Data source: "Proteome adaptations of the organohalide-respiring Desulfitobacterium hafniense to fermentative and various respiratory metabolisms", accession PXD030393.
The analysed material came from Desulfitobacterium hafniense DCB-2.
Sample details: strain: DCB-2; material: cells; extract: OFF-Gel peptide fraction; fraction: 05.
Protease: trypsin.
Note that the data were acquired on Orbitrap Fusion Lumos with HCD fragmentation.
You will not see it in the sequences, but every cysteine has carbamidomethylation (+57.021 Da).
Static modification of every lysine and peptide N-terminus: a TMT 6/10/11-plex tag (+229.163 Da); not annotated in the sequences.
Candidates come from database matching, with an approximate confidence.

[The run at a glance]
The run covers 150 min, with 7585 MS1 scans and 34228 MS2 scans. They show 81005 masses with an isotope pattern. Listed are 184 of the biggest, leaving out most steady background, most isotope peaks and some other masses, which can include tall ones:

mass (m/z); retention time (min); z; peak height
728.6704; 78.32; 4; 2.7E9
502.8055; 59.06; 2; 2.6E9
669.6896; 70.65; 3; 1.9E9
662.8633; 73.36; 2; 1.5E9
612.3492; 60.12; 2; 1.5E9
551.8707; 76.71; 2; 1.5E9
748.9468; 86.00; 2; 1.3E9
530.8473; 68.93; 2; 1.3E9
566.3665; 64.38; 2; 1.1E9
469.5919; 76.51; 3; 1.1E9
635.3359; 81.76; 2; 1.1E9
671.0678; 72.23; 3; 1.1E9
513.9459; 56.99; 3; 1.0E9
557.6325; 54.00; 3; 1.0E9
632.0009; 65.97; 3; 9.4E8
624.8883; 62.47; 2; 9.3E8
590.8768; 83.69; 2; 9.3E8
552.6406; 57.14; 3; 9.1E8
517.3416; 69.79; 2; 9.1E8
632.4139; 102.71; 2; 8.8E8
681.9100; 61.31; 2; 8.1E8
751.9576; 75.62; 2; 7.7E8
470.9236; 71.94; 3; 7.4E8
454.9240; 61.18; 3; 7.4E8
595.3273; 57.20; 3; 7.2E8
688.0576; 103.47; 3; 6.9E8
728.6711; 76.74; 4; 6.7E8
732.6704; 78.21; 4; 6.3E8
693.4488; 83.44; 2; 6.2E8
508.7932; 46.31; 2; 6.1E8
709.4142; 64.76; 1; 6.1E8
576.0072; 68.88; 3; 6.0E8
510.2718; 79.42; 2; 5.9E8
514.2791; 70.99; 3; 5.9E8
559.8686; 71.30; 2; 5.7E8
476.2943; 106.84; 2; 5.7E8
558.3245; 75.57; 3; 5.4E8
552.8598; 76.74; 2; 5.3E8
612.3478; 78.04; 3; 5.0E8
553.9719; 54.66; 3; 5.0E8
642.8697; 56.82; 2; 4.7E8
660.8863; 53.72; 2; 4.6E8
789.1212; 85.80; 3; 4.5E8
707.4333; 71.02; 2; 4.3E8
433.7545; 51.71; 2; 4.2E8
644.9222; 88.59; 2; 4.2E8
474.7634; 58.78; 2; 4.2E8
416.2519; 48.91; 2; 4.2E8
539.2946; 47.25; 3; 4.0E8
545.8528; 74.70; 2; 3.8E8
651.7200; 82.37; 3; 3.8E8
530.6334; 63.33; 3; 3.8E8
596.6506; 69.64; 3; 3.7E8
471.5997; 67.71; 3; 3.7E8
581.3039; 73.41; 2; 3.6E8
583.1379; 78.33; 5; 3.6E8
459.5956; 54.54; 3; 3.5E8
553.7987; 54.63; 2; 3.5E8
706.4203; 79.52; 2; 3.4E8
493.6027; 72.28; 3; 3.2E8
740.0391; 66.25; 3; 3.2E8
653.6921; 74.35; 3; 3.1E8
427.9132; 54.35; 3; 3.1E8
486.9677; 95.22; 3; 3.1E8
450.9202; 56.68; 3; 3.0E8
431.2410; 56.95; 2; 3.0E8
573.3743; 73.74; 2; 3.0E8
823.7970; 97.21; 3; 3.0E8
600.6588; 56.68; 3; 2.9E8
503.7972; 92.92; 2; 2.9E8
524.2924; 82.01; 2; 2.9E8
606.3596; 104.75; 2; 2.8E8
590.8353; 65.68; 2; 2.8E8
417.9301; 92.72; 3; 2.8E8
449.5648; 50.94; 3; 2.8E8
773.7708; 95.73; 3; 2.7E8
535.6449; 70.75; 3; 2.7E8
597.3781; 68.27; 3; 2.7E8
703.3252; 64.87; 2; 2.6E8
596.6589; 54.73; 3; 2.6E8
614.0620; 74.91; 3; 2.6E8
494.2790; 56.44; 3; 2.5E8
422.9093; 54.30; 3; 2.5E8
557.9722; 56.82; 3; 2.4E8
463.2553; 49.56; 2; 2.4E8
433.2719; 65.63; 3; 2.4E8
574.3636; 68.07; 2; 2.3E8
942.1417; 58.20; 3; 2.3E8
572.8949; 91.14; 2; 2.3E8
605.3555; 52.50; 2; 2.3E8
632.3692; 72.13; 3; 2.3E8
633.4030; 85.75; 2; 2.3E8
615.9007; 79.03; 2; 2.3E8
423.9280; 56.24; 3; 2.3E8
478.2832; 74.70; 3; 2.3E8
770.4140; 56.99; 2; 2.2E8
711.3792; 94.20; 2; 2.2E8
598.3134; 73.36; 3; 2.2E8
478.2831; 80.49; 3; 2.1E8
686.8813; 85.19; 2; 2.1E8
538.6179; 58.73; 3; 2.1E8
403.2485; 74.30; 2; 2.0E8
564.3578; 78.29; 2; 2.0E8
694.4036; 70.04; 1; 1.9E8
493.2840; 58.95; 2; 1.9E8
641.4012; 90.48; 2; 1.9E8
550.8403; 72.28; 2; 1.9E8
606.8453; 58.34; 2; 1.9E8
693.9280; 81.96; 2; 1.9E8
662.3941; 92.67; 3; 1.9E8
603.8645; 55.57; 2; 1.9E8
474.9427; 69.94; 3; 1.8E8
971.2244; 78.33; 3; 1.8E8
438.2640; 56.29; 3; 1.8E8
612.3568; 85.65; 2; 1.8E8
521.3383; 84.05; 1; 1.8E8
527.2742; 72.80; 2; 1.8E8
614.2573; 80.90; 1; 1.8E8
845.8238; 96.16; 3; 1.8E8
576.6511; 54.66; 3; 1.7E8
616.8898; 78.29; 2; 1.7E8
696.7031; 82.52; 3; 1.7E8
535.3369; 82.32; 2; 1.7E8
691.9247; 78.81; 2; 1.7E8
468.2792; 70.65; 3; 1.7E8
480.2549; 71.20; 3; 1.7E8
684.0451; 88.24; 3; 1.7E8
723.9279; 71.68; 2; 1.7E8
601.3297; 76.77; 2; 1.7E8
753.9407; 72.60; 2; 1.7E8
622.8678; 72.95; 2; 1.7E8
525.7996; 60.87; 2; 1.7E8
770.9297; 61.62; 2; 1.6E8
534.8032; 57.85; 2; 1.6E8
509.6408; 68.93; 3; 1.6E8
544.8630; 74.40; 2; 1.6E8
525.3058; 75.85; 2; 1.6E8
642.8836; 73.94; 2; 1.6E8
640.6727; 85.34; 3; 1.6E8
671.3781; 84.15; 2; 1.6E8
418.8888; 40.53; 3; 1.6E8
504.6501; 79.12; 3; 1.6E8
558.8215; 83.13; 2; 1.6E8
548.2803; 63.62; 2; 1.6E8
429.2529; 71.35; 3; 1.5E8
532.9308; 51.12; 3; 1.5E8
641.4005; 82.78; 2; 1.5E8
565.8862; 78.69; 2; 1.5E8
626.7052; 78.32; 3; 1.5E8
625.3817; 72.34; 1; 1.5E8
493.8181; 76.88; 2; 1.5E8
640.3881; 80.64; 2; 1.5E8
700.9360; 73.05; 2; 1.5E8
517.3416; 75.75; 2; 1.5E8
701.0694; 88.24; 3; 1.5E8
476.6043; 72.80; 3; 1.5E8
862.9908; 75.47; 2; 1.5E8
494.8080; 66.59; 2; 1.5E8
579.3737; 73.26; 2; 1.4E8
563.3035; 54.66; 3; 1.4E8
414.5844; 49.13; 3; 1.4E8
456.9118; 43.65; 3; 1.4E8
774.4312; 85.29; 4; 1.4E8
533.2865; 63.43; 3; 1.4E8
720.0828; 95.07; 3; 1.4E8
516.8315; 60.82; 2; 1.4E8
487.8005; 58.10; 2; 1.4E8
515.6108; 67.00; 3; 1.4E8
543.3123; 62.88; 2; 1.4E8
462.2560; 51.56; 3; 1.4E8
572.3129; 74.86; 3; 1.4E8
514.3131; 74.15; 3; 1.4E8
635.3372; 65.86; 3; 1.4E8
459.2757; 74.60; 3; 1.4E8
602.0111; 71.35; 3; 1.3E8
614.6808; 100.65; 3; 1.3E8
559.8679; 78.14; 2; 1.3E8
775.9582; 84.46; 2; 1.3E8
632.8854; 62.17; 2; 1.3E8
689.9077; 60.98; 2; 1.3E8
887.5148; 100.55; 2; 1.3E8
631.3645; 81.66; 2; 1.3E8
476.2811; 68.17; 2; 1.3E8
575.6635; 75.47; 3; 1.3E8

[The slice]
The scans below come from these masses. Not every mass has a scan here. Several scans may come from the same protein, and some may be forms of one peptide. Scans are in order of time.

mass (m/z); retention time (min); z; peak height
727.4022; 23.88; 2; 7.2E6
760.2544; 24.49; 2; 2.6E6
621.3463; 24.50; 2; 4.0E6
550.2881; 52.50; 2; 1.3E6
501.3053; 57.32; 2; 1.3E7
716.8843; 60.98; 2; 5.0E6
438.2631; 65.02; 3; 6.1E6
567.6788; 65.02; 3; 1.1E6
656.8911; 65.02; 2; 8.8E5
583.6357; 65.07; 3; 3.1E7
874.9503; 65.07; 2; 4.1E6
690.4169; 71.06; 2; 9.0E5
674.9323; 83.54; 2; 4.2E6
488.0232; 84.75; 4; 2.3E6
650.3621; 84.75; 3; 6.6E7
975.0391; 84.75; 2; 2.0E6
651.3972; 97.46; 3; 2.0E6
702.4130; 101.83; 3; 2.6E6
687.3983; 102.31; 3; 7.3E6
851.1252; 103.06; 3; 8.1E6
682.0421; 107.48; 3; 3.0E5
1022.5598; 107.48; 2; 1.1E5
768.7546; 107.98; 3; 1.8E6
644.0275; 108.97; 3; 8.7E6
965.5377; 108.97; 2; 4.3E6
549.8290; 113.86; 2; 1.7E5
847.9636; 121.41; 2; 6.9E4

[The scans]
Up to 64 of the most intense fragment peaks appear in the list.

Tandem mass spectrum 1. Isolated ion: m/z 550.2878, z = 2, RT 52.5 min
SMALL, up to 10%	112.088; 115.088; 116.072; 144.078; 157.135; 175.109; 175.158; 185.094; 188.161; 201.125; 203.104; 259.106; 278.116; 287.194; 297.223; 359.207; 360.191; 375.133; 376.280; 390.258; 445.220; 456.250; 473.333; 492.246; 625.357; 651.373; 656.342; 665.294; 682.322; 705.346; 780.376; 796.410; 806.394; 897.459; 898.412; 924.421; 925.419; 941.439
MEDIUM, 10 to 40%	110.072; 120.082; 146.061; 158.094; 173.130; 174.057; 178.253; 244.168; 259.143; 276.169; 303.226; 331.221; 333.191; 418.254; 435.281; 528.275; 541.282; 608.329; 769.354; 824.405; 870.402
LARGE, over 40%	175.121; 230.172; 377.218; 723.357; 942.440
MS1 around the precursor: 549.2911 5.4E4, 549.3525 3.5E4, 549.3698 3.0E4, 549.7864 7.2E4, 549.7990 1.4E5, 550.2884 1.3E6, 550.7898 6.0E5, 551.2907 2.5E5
Ranked matches: {"TSW(kyn)DTTR": 0.90}
Annotation:
175.121,y1
276.169,y2
377.218,y3
492.246,y4
682.322,y5
769.354,y6
331.221,b1
418.254,b2
608.329,b3
723.357,b4
824.405,b5
158.094,y1-NH3
259.143,y2-NH3
359.207,y3-H2O
360.191,y3-NH3
665.294,y5-NH3
705.346,b4-H2O
806.394,b5-H2O
303.226,a1
390.258,a2
796.410,a5
541.282,precursor-H2O^2
175.109,internal TT-CO
185.094,internal TT-H2O
203.104,internal TT
278.116,internal SW(kyn)
112.088,imm(R-NH3)
230.172,intact tag

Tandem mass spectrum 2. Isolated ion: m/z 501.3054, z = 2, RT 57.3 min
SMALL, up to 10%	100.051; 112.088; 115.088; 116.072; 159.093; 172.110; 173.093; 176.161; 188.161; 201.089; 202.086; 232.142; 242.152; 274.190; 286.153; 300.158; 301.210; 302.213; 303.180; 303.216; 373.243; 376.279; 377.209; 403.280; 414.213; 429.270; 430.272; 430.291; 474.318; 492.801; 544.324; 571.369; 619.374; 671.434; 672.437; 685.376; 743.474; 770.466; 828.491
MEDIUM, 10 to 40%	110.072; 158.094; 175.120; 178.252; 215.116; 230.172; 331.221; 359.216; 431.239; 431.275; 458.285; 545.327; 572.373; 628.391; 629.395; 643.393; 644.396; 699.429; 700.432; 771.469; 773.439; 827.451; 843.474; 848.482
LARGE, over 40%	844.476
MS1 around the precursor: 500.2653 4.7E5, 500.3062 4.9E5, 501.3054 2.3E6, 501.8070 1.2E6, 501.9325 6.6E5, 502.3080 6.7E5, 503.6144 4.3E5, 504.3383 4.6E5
Ranked matches: {"EVIGAAGR": 0.99}
Annotation:
175.120,y1
232.142,y2
303.180,y3
431.239,y5
544.324,y6
643.393,y7
359.216,b1
458.285,b2
571.369,b3
628.391,b4
699.429,b5
770.466,b6
158.094,y1-NH3
215.116,y2-NH3
286.153,y3-NH3
414.213,y5-NH3
331.221,a1
430.291,a2
671.434,a5
242.152,internal IGA
112.088,imm(R-NH3)
230.172,intact tag

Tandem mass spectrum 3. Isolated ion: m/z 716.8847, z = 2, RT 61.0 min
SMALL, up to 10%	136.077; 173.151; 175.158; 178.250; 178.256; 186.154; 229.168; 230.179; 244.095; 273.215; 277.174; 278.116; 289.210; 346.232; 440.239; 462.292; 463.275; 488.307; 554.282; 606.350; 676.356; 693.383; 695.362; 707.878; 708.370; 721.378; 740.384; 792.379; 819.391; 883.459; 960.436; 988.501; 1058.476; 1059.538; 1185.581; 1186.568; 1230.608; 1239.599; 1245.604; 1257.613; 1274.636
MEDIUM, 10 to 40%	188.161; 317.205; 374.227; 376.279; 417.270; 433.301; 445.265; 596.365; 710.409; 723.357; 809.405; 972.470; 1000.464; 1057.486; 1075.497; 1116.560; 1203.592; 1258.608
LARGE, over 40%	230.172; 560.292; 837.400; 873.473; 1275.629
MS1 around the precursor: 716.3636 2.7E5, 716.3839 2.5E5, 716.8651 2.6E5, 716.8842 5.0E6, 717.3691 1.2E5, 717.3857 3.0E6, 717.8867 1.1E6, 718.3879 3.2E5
Ranked matches: {"SGADYNYGK": 0.99}
Annotation:
376.279,y1
433.301,y2
596.365,y3
710.409,y4
873.473,y5
988.501,y6
1059.538,y7
1116.560,y8
317.205,b1
374.227,b2
445.265,b3
560.292,b4
723.357,b5
837.400,b6
1000.464,b7
1057.486,b8
693.383,y4-NH3
819.391,b6-H2O
289.210,a1
346.232,a2
417.270,a3
695.362,a5
809.405,a6
972.470,a7
707.878,precursor-H2O^2
708.370,precursor-NH3^2
244.095,internal GAD
278.116,internal YN
136.077,imm(Y)
230.172,intact tag

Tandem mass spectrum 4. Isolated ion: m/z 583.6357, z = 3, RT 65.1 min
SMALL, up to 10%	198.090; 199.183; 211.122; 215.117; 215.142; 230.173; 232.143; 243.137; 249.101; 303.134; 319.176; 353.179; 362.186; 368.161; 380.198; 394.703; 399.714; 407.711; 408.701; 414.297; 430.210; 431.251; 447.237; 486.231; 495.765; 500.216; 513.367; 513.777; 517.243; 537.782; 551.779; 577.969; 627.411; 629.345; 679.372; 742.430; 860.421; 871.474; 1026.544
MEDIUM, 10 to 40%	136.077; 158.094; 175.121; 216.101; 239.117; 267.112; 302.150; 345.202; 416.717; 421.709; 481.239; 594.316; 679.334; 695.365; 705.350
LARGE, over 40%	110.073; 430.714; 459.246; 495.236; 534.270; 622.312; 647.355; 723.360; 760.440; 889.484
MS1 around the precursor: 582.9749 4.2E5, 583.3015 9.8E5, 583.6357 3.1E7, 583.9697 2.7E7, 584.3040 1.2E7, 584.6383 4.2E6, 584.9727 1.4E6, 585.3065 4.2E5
Ranked matches: {"DNYTHELISQSGR": 0.99}
Annotation:
175.121,y1
232.143,y2
319.176,y3
447.237,y4
534.270,y5
647.355,y6
760.440,y7
889.484,y8
1026.544,y9
513.777,y9^2
345.202,b1
459.246,b2
622.312,b3
723.360,b4
860.421,b5
430.714,b5^2
495.236,b6^2
551.779,b7^2
158.094,y1-NH3
215.117,y2-NH3
302.150,y3-NH3
430.210,y4-NH3
517.243,y5-NH3
629.345,y6-H2O
742.430,y7-H2O
871.474,y8-H2O
705.350,b4-H2O
421.709,b5-H2O^2
486.231,b6-H2O^2
431.251,a2
594.316,a3
695.365,a4
198.090,internal SQ-H2O
211.122,internal TH-CO
215.142,internal EL-CO
216.101,internal SQ
239.117,internal TH
243.137,internal EL
249.101,internal HE-H2O
267.112,internal HE
303.134,internal SQS
362.186,internal HEL-H2O
368.161,internal THE
380.198,internal HEL
110.073,imm(H)
136.077,imm(Y)
230.173,intact tag

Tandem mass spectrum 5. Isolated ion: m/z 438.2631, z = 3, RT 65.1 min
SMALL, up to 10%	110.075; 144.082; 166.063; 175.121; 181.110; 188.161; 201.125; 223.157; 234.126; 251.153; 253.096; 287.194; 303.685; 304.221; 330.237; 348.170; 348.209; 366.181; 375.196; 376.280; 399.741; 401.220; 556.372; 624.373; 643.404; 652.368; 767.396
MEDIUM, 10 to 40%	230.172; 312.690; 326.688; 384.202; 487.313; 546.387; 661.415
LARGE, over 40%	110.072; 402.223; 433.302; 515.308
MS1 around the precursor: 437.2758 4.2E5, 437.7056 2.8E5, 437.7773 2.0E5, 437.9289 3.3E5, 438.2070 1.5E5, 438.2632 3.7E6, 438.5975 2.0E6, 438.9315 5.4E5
Ranked matches: {"GDIHDIGK": 0.45, "GDIHDLGK": 0.30, "GDLHDIGK": 0.20}
I/L variants: identical fragment masses.
Annotation (first sequence):
376.280,y1
433.302,y2
546.387,y3
661.415,y4
399.741,y5^2
287.194,b1
402.223,b2
515.308,b3
652.368,b4
326.688,b4^2
767.396,b5
384.202,b5^2
643.404,y4-H2O
375.196,b5-H2O^2
487.313,a3
624.373,a4
223.157,internal IH-CO
251.153,internal IH
253.096,internal HD
366.181,internal DIH
110.072,imm(H)
230.172,intact tag

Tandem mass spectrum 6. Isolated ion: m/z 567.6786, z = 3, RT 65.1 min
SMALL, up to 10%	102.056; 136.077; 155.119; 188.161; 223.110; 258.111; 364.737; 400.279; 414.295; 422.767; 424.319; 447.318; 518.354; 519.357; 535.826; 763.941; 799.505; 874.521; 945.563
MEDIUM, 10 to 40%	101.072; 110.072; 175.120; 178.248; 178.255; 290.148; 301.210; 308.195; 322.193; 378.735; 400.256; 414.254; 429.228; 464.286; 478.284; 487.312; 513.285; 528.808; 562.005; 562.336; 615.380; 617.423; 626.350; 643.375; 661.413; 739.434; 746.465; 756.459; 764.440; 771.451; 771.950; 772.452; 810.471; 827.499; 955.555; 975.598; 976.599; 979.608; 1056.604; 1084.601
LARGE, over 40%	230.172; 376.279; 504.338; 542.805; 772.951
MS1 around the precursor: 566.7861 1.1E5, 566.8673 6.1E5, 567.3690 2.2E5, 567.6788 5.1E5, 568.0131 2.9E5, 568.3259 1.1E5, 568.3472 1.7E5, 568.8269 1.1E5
Ranked matches: {"RQELAQEIQK": 0.99}
Annotation:
376.279,y1
504.338,y2
617.423,y3
746.465,y4
874.521,y5
945.563,y6
643.375,b3
322.193,b3^2
756.459,b4
378.735,b4^2
827.499,b5
414.254,b5^2
955.555,b6
478.284,b6^2
1084.601,b7
542.805,b7^2
487.312,y2-NH3
626.350,b3-NH3
739.434,b4-NH3
810.471,b5-NH3
615.380,a3
799.505,a5
1056.604,a7
562.005,precursor-NH3^3
258.111,internal QE
101.072,imm(Q)
102.056,imm(E)
230.172,intact tag
562.336,precursor-NH3^3+i

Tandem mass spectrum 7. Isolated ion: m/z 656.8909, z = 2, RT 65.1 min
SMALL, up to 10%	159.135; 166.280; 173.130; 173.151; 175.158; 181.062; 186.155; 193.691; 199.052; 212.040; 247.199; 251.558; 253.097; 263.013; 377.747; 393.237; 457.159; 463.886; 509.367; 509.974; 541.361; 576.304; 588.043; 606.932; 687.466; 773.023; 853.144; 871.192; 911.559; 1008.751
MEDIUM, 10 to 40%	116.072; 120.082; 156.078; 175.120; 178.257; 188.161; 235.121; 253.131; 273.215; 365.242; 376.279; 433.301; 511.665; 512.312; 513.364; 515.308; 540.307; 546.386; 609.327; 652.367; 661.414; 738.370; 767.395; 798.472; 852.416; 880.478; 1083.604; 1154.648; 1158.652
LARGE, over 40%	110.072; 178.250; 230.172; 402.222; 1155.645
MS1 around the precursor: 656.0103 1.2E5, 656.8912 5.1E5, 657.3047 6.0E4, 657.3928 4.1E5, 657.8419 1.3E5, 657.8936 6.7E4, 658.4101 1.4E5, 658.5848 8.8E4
Ranked matches: {"GDIHDIGK": 0.45, "GDIHDLGK": 0.30, "GDLHDIGK": 0.20}
I/L variants: identical fragment masses.
Annotation (first sequence):
376.279,y1
433.301,y2
546.386,y3
661.414,y4
798.472,y5
911.559,y6
402.222,b2
515.308,b3
652.367,b4
767.395,b5
880.478,b6
110.072,imm(H)
230.172,intact tag

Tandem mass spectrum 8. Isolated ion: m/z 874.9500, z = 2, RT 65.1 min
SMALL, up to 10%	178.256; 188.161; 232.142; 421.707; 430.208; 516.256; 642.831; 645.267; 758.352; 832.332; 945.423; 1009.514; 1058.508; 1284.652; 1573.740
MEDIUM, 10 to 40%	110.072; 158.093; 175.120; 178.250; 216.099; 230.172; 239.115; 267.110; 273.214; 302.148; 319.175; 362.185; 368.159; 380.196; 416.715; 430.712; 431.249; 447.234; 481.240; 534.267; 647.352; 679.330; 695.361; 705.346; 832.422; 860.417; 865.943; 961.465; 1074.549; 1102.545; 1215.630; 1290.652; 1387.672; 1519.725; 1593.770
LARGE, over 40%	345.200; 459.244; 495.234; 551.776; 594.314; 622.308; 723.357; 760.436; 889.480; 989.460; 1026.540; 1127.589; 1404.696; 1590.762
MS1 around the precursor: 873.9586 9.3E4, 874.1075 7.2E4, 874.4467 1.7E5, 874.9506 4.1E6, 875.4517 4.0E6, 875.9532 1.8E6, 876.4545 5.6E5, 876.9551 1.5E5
The same neutral mass as scan 4, in a different charge state and at about the same time. Shared peaks include scan 4's y2, y3, y4, y5, y6, y7, y8 and y9.
Ranked matches: {"DNYTHELISQSGR": 0.99}
Annotation:
175.120,y1
232.142,y2
319.175,y3
447.234,y4
534.267,y5
647.352,y6
760.436,y7
889.480,y8
1026.540,y9
1127.589,y10
1290.652,y11
1404.696,y12
345.200,b1
459.244,b2
622.308,b3
723.357,b4
860.417,b5
989.460,b6
495.234,b6^2
1102.545,b7
551.776,b7^2
1215.630,b8
158.093,y1-NH3
302.148,y3-NH3
430.208,y4-NH3
516.256,y5-H2O
1009.514,y9-NH3
1387.672,y12-NH3
705.346,b4-H2O
1284.652,b9-H2O
642.831,b9-H2O^2
431.249,a2
594.314,a3
695.361,a4
832.422,a5
961.465,a6
1074.549,a7
865.943,precursor-H2O^2
216.099,internal SQ
239.115,internal TH
267.110,internal HE
362.185,internal HEL-H2O
368.159,internal THE
380.196,internal HEL
110.072,imm(H)
230.172,intact tag

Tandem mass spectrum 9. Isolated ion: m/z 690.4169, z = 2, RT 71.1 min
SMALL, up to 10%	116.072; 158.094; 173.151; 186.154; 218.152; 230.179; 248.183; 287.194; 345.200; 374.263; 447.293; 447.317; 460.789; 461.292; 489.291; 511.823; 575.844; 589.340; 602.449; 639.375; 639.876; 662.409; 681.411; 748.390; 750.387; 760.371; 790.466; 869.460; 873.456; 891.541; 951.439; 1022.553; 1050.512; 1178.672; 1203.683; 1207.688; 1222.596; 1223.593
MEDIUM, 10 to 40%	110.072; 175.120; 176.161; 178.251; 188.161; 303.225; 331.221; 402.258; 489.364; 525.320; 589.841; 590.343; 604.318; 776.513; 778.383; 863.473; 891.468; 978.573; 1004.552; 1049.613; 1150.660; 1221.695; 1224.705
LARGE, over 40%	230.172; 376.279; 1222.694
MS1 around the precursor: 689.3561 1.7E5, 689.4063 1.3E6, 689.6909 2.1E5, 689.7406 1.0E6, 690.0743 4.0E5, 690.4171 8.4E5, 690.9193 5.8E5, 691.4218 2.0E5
Ranked matches: {"TASDSSLIK": 0.99}
Annotation:
376.279,y1
489.364,y2
602.449,y3
776.513,y5
891.541,y6
978.573,y7
1049.613,y8
331.221,b1
402.258,b2
489.291,b3
604.318,b4
778.383,b6
891.468,b7
1004.552,b8
760.371,b6-H2O
873.456,b7-H2O
303.225,a1
374.263,a2
461.292,a3
750.387,a6
863.473,a7
681.411,precursor-H2O^2
230.172,intact tag

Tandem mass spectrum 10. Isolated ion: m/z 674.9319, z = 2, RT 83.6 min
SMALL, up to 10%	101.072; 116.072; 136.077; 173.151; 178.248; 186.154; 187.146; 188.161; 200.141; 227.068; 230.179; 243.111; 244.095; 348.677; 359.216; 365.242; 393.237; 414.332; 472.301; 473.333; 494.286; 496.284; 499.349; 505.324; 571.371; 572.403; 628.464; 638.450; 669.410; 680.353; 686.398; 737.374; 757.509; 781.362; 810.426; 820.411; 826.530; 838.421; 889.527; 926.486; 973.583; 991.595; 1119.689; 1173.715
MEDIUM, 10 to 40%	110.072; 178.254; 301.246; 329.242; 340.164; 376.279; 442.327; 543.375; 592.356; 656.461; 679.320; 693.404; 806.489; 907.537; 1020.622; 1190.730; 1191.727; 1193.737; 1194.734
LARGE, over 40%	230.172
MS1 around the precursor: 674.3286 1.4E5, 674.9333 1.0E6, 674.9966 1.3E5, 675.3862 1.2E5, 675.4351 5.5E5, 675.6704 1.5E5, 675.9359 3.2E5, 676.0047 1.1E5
Ranked matches: {"VITLTSEK": 0.99}
Annotation:
376.279,y1
505.324,y2
592.356,y3
693.404,y4
806.489,y5
907.537,y6
1020.622,y7
329.242,b1
442.327,b2
543.375,b3
656.461,b4
757.509,b5
973.583,b7
889.527,y6-H2O
638.450,b4-H2O
826.530,b6-H2O
301.246,a1
414.332,a2
628.464,a4
230.172,intact tag

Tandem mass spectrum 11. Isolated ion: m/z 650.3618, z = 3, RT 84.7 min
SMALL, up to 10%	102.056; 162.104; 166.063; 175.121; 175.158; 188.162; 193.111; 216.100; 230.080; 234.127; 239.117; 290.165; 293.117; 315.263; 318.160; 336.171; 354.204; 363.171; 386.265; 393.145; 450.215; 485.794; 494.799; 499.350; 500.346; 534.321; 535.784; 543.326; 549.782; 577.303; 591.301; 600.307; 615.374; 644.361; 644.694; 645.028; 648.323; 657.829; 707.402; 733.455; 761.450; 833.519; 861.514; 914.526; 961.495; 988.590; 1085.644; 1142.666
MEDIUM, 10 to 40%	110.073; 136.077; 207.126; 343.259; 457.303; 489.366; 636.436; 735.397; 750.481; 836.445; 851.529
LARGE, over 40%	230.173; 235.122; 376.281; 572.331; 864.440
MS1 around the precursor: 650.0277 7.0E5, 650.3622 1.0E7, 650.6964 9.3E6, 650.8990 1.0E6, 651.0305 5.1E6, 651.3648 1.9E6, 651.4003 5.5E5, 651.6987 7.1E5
Ranked matches: {"INDYEPHTNFLK": 0.99}
Annotation:
376.281,y1
489.366,y2
636.436,y3
750.481,y4
851.529,y5
988.590,y6
494.799,y6^2
1085.644,y7
543.326,y7^2
343.259,b1
457.303,b2
572.331,b3
735.397,b4
864.440,b5
961.495,b6
549.782,b7^2
600.307,b8^2
733.455,y4-NH3
833.519,y5-H2O
485.794,y6-H2O^2
534.321,y7-H2O^2
591.301,b8-H2O^2
648.323,b9-H2O^2
315.263,a1
707.402,a4
836.445,a5
644.361,precursor-H2O^3
644.694,precursor-NH3^3
207.126,internal PH-CO
216.100,internal TN
230.080,internal ND
235.122,internal PH
239.117,internal HT
293.117,internal YE
318.160,internal PHT-H2O
336.171,internal PHT
363.171,internal TNF
393.145,internal NDY
450.215,internal PHTN
102.056,imm(E)
110.073,imm(H)
136.077,imm(Y)
230.173,intact tag
645.028,precursor-NH3^3+i

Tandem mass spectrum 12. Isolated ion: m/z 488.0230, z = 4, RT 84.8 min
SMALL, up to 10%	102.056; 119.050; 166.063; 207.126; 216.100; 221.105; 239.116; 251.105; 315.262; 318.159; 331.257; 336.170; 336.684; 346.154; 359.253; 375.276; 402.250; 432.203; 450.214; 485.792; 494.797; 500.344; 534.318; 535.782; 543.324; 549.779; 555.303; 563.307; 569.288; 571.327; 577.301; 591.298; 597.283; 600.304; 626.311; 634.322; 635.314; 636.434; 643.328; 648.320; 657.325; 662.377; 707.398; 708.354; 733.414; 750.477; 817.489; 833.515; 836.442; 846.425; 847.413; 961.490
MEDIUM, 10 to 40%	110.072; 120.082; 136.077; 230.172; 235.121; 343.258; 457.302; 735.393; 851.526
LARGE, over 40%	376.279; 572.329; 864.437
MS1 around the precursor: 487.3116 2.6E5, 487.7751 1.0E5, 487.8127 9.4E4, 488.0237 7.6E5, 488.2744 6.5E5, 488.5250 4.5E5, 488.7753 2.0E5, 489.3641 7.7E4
The same neutral mass as scan 11, at another charge and at about the same time. The peaks in common include scan 11's b7^2, b8^2, y1, y3, y4, y5, y6^2 and y7^2.
Ranked matches: {"INDYEPHTNFLK": 0.99}
Annotation:
376.279,y1
636.434,y3
750.477,y4
851.526,y5
494.797,y6^2
543.324,y7^2
343.258,b1
457.302,b2
572.329,b3
735.393,b4
864.437,b5
961.490,b6
549.779,b7^2
600.304,b8^2
657.325,b9^2
359.253,y1-NH3
833.515,y5-H2O
485.792,y6-H2O^2
534.318,y7-H2O^2
555.303,b3-NH3
846.425,b5-H2O
847.413,b5-NH3
591.298,b8-H2O^2
648.320,b9-H2O^2
315.262,a1
707.398,a4
836.442,a5
207.126,internal PH-CO
216.100,internal TN
221.105,internal HT-H2O
235.121,internal PH
239.116,internal HT
318.159,internal PHT-H2O
336.170,internal PHT
450.214,internal PHTN
597.283,internal PHTNF
102.056,imm(E)
110.072,imm(H)
120.082,imm(F)
136.077,imm(Y)
230.172,intact tag

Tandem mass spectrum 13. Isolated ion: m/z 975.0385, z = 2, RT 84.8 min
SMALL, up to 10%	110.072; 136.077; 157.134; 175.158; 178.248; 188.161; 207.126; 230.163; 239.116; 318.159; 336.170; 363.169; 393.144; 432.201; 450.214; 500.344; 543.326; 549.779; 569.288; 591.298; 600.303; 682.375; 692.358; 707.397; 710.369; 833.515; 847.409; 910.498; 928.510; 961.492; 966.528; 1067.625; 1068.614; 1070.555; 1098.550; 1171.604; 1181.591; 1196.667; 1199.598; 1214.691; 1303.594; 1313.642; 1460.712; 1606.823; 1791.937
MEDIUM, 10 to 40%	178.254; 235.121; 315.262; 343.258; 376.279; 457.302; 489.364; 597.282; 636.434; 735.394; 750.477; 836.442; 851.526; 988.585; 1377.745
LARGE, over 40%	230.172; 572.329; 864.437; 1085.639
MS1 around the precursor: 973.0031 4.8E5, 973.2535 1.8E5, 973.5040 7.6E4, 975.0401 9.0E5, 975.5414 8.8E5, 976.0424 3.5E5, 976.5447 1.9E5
The same neutral mass as scan 12, at another charge and at about the same time. The peaks in common include that scan's b6, b7^2, b8^2, y1, y3, y4, y5 and y7^2.
Ranked matches: {"INDYEPHTNFLK": 0.99}
Annotation:
376.279,y1
489.364,y2
636.434,y3
750.477,y4
851.526,y5
988.585,y6
1085.639,y7
543.326,y7^2
1214.691,y8
1377.745,y9
1606.823,y11
343.258,b1
457.302,b2
572.329,b3
735.394,b4
864.437,b5
961.492,b6
1098.550,b7
549.779,b7^2
1199.598,b8
600.303,b8^2
1313.642,b9
1460.712,b10
833.515,y5-H2O
1067.625,y7-H2O
1068.614,y7-NH3
1196.667,y8-H2O
847.409,b5-NH3
1181.591,b8-H2O
591.298,b8-H2O^2
315.262,a1
707.397,a4
836.442,a5
1070.555,a7
1171.604,a8
966.528,precursor-NH3^2
207.126,internal PH-CO
235.121,internal PH
239.116,internal HT
318.159,internal PHT-H2O
336.170,internal PHT
363.169,internal TNF
393.144,internal NDY
450.214,internal PHTN
597.282,internal PHTNF
710.369,internal PHTNFL
110.072,imm(H)
136.077,imm(Y)
230.172,intact tag

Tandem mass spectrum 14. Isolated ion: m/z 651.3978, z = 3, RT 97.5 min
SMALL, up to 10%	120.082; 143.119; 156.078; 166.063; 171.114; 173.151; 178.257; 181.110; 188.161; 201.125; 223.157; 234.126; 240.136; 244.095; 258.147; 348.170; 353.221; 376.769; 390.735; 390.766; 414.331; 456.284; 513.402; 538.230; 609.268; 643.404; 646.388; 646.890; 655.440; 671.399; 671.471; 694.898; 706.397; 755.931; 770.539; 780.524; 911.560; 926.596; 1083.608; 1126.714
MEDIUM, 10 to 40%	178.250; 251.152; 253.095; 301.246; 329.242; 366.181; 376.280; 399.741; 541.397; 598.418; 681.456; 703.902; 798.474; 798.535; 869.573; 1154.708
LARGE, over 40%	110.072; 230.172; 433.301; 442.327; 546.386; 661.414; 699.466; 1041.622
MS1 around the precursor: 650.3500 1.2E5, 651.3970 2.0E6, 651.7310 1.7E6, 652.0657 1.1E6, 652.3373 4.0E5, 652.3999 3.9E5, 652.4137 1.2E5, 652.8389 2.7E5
Ranked matches: {"VIVGTVAGDLHDIGK": 0.99}
Annotation:
376.280,y1
433.301,y2
546.386,y3
661.414,y4
798.474,y5
399.741,y5^2
911.560,y6
456.284,y6^2
1083.608,y8
706.397,y12^2
755.931,y13^2
329.242,b1
442.327,b2
541.397,b3
598.418,b4
699.466,b5
798.535,b6
869.573,b7
926.596,b8
1041.622,b9
1154.708,b10
646.388,b11^2
703.902,b12^2
643.404,y4-H2O
390.735,y5-H2O^2
681.456,b5-H2O
780.524,b6-H2O
694.898,b12-H2O^2
301.246,a1
414.331,a2
513.402,a3
671.471,a5
770.539,a6
1126.714,a10
143.119,internal VA-CO
171.114,internal VA
201.125,internal TV
223.157,internal LH-CO
240.136,internal VGT-H2O
244.095,internal AGD
251.152,internal LH
253.095,internal HD
258.147,internal VGT
366.181,internal DLH
110.072,imm(H)
230.172,intact tag
646.890,b11^2+i

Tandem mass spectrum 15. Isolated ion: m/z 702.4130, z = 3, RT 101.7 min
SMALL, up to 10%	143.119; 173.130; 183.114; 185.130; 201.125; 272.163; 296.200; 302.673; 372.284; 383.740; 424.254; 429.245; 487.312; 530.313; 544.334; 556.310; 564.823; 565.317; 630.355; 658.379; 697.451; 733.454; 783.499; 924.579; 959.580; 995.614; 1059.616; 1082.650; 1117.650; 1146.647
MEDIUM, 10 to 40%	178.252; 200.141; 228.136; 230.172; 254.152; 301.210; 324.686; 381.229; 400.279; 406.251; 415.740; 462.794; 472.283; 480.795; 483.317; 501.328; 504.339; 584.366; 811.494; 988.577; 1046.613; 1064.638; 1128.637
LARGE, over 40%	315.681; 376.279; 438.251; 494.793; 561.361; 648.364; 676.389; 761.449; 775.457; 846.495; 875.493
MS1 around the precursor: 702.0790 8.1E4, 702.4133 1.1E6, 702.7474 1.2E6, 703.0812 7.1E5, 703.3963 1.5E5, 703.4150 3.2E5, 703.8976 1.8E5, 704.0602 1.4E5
Ranked matches: {"AVTM(ox)LNIASIAVDGQK": 0.99}
Annotation:
376.279,y1
504.339,y2
561.361,y3
676.389,y4
775.457,y5
846.495,y6
959.580,y7
1046.613,y8
1117.650,y9
301.210,b1
400.279,b2
501.328,b3
648.364,b4
761.449,b5
875.493,b6
988.577,b7
1059.616,b8
1146.647,b9
487.312,y2-NH3
544.334,y3-NH3
658.379,y4-H2O
483.317,b3-H2O
584.366,b4-CH4SO
630.355,b4-H2O
697.451,b5-CH4SO
811.494,b6-CH4SO
924.579,b7-CH4SO
995.614,b8-CH4SO
1082.650,b9-CH4SO
1128.637,b9-H2O
372.284,a2
733.454,a5
173.130,internal VT-CO
183.114,internal VT-H2O
185.130,internal IA
200.141,internal LN-CO
201.125,internal VT
228.136,internal LN
254.152,internal IAS-H2O
272.163,internal IAS
230.172,intact tag

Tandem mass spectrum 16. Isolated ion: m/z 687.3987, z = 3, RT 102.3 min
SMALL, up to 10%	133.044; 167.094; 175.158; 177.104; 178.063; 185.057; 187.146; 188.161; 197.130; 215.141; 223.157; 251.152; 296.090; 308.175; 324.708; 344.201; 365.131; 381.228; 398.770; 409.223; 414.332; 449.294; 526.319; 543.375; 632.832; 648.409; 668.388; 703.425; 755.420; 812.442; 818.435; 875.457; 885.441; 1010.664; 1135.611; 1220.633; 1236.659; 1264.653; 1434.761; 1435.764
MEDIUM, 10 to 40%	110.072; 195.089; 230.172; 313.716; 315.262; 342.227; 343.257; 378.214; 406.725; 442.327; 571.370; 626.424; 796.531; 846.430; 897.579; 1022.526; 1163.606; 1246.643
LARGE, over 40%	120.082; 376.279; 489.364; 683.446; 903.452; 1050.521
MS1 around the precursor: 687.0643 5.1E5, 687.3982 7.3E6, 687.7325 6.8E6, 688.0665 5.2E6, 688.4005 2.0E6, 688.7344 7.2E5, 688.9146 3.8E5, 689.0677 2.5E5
Ranked matches: {"IVEDCGFLTIGHLK": 0.99}
Annotation:
376.279,y1
489.364,y2
626.424,y3
313.716,y3^2
683.446,y4
342.227,y4^2
796.531,y5
398.770,y5^2
897.579,y6
449.294,y6^2
1010.664,y7
343.257,b1
442.327,b2
571.370,b3
846.430,b5
903.452,b6
1050.521,b7
1163.606,b8
1264.653,b9
1434.761,b11
668.388,b4-H2O
885.441,b6-H2O
1246.643,b9-H2O
315.262,a1
414.332,a2
543.375,a3
818.435,a5
875.457,a6
1022.526,a7
1135.611,a8
1236.659,a9
167.094,internal GH-CO
187.146,internal LT-CO
195.089,internal GH
197.130,internal LT-H2O
215.141,internal LT
223.157,internal HL-CO
251.152,internal HL
308.175,internal IGH
365.131,internal CGF
409.223,internal TIGH
110.072,imm(H)
120.082,imm(F)
133.044,imm(C(cam))
230.172,intact tag
1435.764,b11+i

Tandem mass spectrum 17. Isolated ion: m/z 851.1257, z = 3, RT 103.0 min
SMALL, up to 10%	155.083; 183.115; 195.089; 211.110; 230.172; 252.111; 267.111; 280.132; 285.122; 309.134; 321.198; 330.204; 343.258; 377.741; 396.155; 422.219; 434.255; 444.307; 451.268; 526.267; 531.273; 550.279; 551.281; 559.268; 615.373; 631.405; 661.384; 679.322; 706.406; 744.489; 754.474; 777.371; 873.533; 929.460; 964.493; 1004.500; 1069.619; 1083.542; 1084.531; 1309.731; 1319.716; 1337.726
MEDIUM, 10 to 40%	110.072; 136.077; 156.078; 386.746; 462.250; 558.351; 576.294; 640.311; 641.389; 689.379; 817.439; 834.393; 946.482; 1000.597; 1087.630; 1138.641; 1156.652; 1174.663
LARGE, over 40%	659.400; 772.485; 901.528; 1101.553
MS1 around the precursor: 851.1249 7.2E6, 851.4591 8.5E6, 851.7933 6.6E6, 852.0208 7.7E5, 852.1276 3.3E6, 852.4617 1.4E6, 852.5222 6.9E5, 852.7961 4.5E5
Ranked matches: {"LTNTIEVSSYIPGIGHNLQEH": 0.99}
Annotation:
156.078,y1
285.122,y2
526.267,y4
640.311,y5
777.371,y6
834.393,y7
1004.500,y9
1101.553,y10
551.281,y10^2
343.258,b1
444.307,b2
558.351,b3
659.400,b4
772.485,b5
901.528,b6
1000.597,b7
1087.630,b8
1174.663,b9
1337.726,b10
267.111,y2-H2O
396.155,y3-NH3
929.460,y8-H2O
1083.542,y10-H2O
1084.531,y10-NH3
641.389,b4-H2O
754.474,b5-H2O
1069.619,b8-H2O
1156.652,b9-H2O
1319.716,b10-H2O
631.405,a4
744.489,a5
873.533,a6
1309.731,a10
155.083,internal PG
195.089,internal GH
252.111,internal HN
309.134,internal GHN
422.219,internal IGHN
462.250,internal PGIGH
576.294,internal PGIGHN
110.072,imm(H)
136.077,imm(Y)
230.172,intact tag

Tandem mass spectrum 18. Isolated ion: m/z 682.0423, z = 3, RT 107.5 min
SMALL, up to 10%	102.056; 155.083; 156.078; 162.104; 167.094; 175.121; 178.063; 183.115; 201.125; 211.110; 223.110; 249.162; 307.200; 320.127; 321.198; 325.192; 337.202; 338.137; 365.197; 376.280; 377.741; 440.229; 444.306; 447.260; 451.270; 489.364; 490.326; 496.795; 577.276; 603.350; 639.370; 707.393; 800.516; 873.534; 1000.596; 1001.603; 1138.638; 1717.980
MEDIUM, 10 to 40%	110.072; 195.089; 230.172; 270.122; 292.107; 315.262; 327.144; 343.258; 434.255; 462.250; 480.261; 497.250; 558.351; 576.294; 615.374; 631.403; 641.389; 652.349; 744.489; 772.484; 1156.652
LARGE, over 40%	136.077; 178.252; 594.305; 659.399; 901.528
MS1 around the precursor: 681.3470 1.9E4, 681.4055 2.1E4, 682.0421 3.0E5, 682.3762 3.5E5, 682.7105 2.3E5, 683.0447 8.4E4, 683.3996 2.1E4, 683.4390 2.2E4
Relative to scan 17, this peptide measures about 507.25 Da lighter. Shared peaks include that scan's b1, b2, b3, b4, b5, b6 and b7. Shifted by that mass: that scan's y6 to 270.122 (y2 here), y7 to 327.144 (y3 here), y9 to 497.250 (y5 here), y10 to 594.305 (y6 here).
Ranked matches: {"LTNTIEVSSYIPGIGHN": 0.99}
Annotation:
270.122,y2
327.144,y3
440.229,y4
497.250,y5
594.305,y6
707.393,y7
343.258,b1
444.306,b2
558.351,b3
659.399,b4
772.484,b5
901.528,b6
1000.596,b7
1717.980,b14
577.276,y6-NH3
641.389,b4-H2O
1156.652,b9-H2O
315.262,a1
631.403,a4
744.489,a5
873.534,a6
155.083,internal PG
167.094,internal GH-CO
195.089,internal GH
320.127,internal SSY-H2O
325.192,internal PGIG
338.137,internal SSY
365.197,internal GIGH
462.250,internal PGIGH
102.056,imm(E)
110.072,imm(H)
136.077,imm(Y)
230.172,intact tag
1001.603,b7+i

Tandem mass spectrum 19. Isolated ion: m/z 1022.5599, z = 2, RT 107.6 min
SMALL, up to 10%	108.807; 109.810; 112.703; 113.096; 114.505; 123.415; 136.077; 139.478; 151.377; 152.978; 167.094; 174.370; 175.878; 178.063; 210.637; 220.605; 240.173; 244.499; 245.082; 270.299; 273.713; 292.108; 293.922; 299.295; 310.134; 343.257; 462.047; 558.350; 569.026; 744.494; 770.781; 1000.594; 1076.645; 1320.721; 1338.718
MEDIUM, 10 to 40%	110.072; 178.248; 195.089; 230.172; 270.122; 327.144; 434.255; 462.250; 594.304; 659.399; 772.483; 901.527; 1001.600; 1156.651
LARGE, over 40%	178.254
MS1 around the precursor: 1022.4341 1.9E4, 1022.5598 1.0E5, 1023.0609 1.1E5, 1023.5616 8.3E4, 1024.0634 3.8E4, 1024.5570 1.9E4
The same neutral mass as scan 18, at another charge and at about the same time. Recurring here: scan 18's b3, b4, b5, b6, b7, y2, y3 and y6.
Ranked matches: {"LTNTIEVSSYIPGIGHN": 0.99}
Annotation:
270.122,y2
327.144,y3
594.304,y6
343.257,b1
558.350,b3
659.399,b4
772.483,b5
901.527,b6
1000.594,b7
1156.651,b9-H2O
462.250,internal PGIGH
110.072,imm(H)
136.077,imm(Y)
230.172,intact tag

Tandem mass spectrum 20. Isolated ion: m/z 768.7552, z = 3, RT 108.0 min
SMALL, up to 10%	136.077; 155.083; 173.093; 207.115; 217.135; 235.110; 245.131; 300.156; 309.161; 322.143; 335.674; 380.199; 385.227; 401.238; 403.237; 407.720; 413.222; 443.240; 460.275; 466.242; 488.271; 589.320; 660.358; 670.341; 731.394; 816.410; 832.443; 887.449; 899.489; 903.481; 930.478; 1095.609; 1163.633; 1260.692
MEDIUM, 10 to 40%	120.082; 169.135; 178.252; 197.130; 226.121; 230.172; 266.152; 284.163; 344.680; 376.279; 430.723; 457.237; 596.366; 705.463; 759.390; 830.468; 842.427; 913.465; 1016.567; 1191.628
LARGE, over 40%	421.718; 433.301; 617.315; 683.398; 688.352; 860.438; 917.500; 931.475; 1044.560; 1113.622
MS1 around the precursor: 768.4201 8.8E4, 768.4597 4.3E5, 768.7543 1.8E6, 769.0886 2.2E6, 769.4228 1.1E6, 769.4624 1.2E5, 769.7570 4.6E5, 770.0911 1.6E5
Ranked matches: {"GNSEAATAIFPVSFSYGK": 0.99}
Annotation:
376.279,y1
433.301,y2
596.366,y3
683.398,y4
830.468,y5
917.500,y6
1016.567,y7
1113.622,y8
1260.692,y9
401.238,b2
488.271,b3
617.315,b4
688.352,b5
759.390,b6
860.438,b7
931.475,b8
1044.560,b9
1191.628,b10
899.489,y6-H2O
1095.609,y8-H2O
670.341,b5-H2O
842.427,b7-H2O
913.465,b8-H2O
460.275,a3
589.320,a4
660.358,a5
731.394,a6
832.443,a7
903.481,a8
1163.633,a10
155.083,internal AT-H2O
169.135,internal PV-CO
173.093,internal AT
197.130,internal PV
207.115,internal SF-CO
217.135,internal FP-CO
235.110,internal SF
245.131,internal FP
266.152,internal PVS-H2O
284.163,internal PVS
322.143,internal SFS
120.082,imm(F)
136.077,imm(Y)
230.172,intact tag

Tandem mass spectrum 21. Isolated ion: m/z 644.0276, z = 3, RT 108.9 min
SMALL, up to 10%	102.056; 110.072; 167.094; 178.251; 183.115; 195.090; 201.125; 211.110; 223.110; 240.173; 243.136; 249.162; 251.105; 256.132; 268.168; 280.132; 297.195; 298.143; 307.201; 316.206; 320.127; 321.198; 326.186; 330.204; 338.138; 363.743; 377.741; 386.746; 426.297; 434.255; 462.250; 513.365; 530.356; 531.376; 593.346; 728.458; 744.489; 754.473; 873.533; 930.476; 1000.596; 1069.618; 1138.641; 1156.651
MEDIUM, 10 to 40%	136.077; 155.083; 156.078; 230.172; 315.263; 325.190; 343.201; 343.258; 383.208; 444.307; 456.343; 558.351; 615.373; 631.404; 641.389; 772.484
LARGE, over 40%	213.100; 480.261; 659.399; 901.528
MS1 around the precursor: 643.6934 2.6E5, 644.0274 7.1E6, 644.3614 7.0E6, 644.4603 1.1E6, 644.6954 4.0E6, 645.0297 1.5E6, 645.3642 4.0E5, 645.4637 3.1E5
Relative to scan 18, this peptide measures about 114.04 Da lighter. Recurring here: scan 18's b1, b2, b3, b4, b5, b6 and b7. Moved by the same mass: scan 18's y2 to 156.078 (y1 here), y3 to 213.100 (y2 here), y4 to 326.186 (y3 here), y5 to 383.208 (y4 here), y6 to 480.261 (y5 here).
Ranked matches: {"LTNTIEVSSYIPGIGH": 0.99}
Annotation:
156.078,y1
213.100,y2
326.186,y3
383.208,y4
480.261,y5
593.346,y6
930.476,y9
343.258,b1
444.307,b2
558.351,b3
659.399,b4
772.484,b5
901.528,b6
1000.596,b7
195.090,y2-H2O
426.297,b2-H2O
641.389,b4-H2O
754.473,b5-H2O
1069.618,b8-H2O
1156.651,b9-H2O
315.263,a1
530.356,a3
631.404,a4
744.489,a5
873.533,a6
155.083,internal PG
223.110,internal SY-CO
243.136,internal IE
251.105,internal SY
268.168,internal IPG
320.127,internal SSY-H2O
325.190,internal PGIG
338.138,internal SSY
102.056,imm(E)
110.072,imm(H)
136.077,imm(Y)
230.172,intact tag

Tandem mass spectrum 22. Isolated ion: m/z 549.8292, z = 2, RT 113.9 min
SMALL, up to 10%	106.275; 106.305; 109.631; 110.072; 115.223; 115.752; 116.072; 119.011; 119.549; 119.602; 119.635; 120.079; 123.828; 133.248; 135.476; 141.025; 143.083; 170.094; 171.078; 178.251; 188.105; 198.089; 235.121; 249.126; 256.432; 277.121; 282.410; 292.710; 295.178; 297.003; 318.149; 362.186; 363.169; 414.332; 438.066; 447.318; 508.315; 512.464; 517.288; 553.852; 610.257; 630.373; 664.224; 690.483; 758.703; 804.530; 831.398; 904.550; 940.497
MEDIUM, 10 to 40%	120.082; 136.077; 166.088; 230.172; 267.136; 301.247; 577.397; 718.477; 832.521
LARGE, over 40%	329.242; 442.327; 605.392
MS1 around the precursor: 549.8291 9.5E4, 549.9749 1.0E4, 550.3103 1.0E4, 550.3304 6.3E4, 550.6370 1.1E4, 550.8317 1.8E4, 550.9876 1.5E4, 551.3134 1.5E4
Ranked matches: {"VIYINTF": 0.98}
Annotation:
166.088,y1
267.136,y2
329.242,b1
442.327,b2
605.392,b3
718.477,b4
832.521,b5
249.126,y2-H2O
363.169,y3-H2O
301.247,a1
414.332,a2
577.397,a3
690.483,a4
804.530,a5
120.082,imm(F)
136.077,imm(Y)
230.172,intact tag

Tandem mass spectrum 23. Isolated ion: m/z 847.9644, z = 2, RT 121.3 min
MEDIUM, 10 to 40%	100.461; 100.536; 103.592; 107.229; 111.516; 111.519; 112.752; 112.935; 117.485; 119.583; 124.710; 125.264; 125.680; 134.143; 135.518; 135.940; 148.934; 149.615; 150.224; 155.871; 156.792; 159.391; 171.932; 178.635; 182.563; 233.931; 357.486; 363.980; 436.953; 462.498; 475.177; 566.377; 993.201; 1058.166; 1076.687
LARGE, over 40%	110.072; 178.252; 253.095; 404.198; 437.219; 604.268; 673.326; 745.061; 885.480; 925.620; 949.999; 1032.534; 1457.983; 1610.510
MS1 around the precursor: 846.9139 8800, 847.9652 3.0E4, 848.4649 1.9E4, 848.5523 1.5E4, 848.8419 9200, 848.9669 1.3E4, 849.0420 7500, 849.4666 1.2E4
Ranked matches: no reliable match

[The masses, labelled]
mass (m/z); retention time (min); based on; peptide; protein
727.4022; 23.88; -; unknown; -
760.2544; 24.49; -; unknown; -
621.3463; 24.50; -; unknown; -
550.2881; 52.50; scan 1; TSW(kyn)DTTR; Extracellular solute-binding protein family 5 (B8G0Y5)
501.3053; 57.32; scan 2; EVIGAAGR; FMN-binding domain protein (B8FVZ5)
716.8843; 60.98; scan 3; SGADYNYGK; Extracellular solute-binding protein family 5 (B8G0Y5)
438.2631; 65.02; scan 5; GDIHDIGK (I or L uncertain); DSY3155
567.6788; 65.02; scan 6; RQELAQEIQK; Extracellular solute-binding protein family 5 (B8G0Y5)
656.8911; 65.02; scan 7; GDIHDIGK (I or L uncertain); DSY3155
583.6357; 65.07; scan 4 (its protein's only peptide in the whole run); DNYTHELISQSGR; Flavin reductase domain protein FMN-binding (B8FTI9) (rests on one peptide)
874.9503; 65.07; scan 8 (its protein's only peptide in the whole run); DNYTHELISQSGR; Flavin reductase domain protein FMN-binding (B8FTI9) (rests on one peptide)
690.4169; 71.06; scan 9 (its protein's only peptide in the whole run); TASDSSLIK; DUF3828 domain-containing protein (B8G253) (rests on one peptide)
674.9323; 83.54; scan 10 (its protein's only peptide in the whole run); VITLTSEK; 4Fe-4S ferredoxin iron-sulfur binding domain protein (B8FRK2) (rests on one peptide)
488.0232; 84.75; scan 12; INDYEPHTNFLK; Extracellular solute-binding protein family 5 (B8G0Y5)
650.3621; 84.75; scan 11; INDYEPHTNFLK; Extracellular solute-binding protein family 5 (B8G0Y5)
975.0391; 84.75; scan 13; INDYEPHTNFLK; Extracellular solute-binding protein family 5 (B8G0Y5)
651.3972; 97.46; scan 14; VIVGTVAGDLHDIGK; a variant or close relative of DSY3155
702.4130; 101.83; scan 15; AVTM(ox)LNIASIAVDGQK; Extracellular solute-binding protein family 5 (B8G0Y5)
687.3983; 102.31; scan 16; IVEDCGFLTIGHLK; Extracellular solute-binding protein family 5 (B8G0Y5)
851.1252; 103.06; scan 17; LTNTIEVSSYIPGIGHNLQEH; rpsL
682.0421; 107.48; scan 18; LTNTIEVSSYIPGIGHN; rpsL
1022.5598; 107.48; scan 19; LTNTIEVSSYIPGIGHN; rpsL
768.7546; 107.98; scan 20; GNSEAATAIFPVSFSYGK; Extracellular solute-binding protein family 5 (B8G0Y5)
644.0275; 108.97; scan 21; LTNTIEVSSYIPGIGH; rpsL
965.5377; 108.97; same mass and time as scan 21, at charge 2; LTNTIEVSSYIPGIGH; rpsL
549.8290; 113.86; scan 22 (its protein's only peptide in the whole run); VIYINTF; Transcriptional regulator, GntR family with aminotransferase domain (B8FZR2) (rests on one peptide)
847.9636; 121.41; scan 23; unknown; -

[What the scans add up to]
- Scans 1, 3, 6, 11, 12, 13, 15, 16 and 20: 7 peptides of Extracellular solute-binding protein family 5 (Dhaf_0337, B8G0Y5). These scans cover residues 63-69, 136-151, 308-325, 397-408, 437-445, 467-476 and 478-491 of its 521 residues.
- Scans 5, 7 and 14: 2 peptides of Corrinoid protein DSY3155 (DSY3155, Q24SP8) or of its close relatives.
- Scans 17, 18, 19 and 21: 3 peptides of Small ribosomal subunit protein uS12 (rpsL, B8G1W1). These scans cover residues 71-91 of its 140 residues.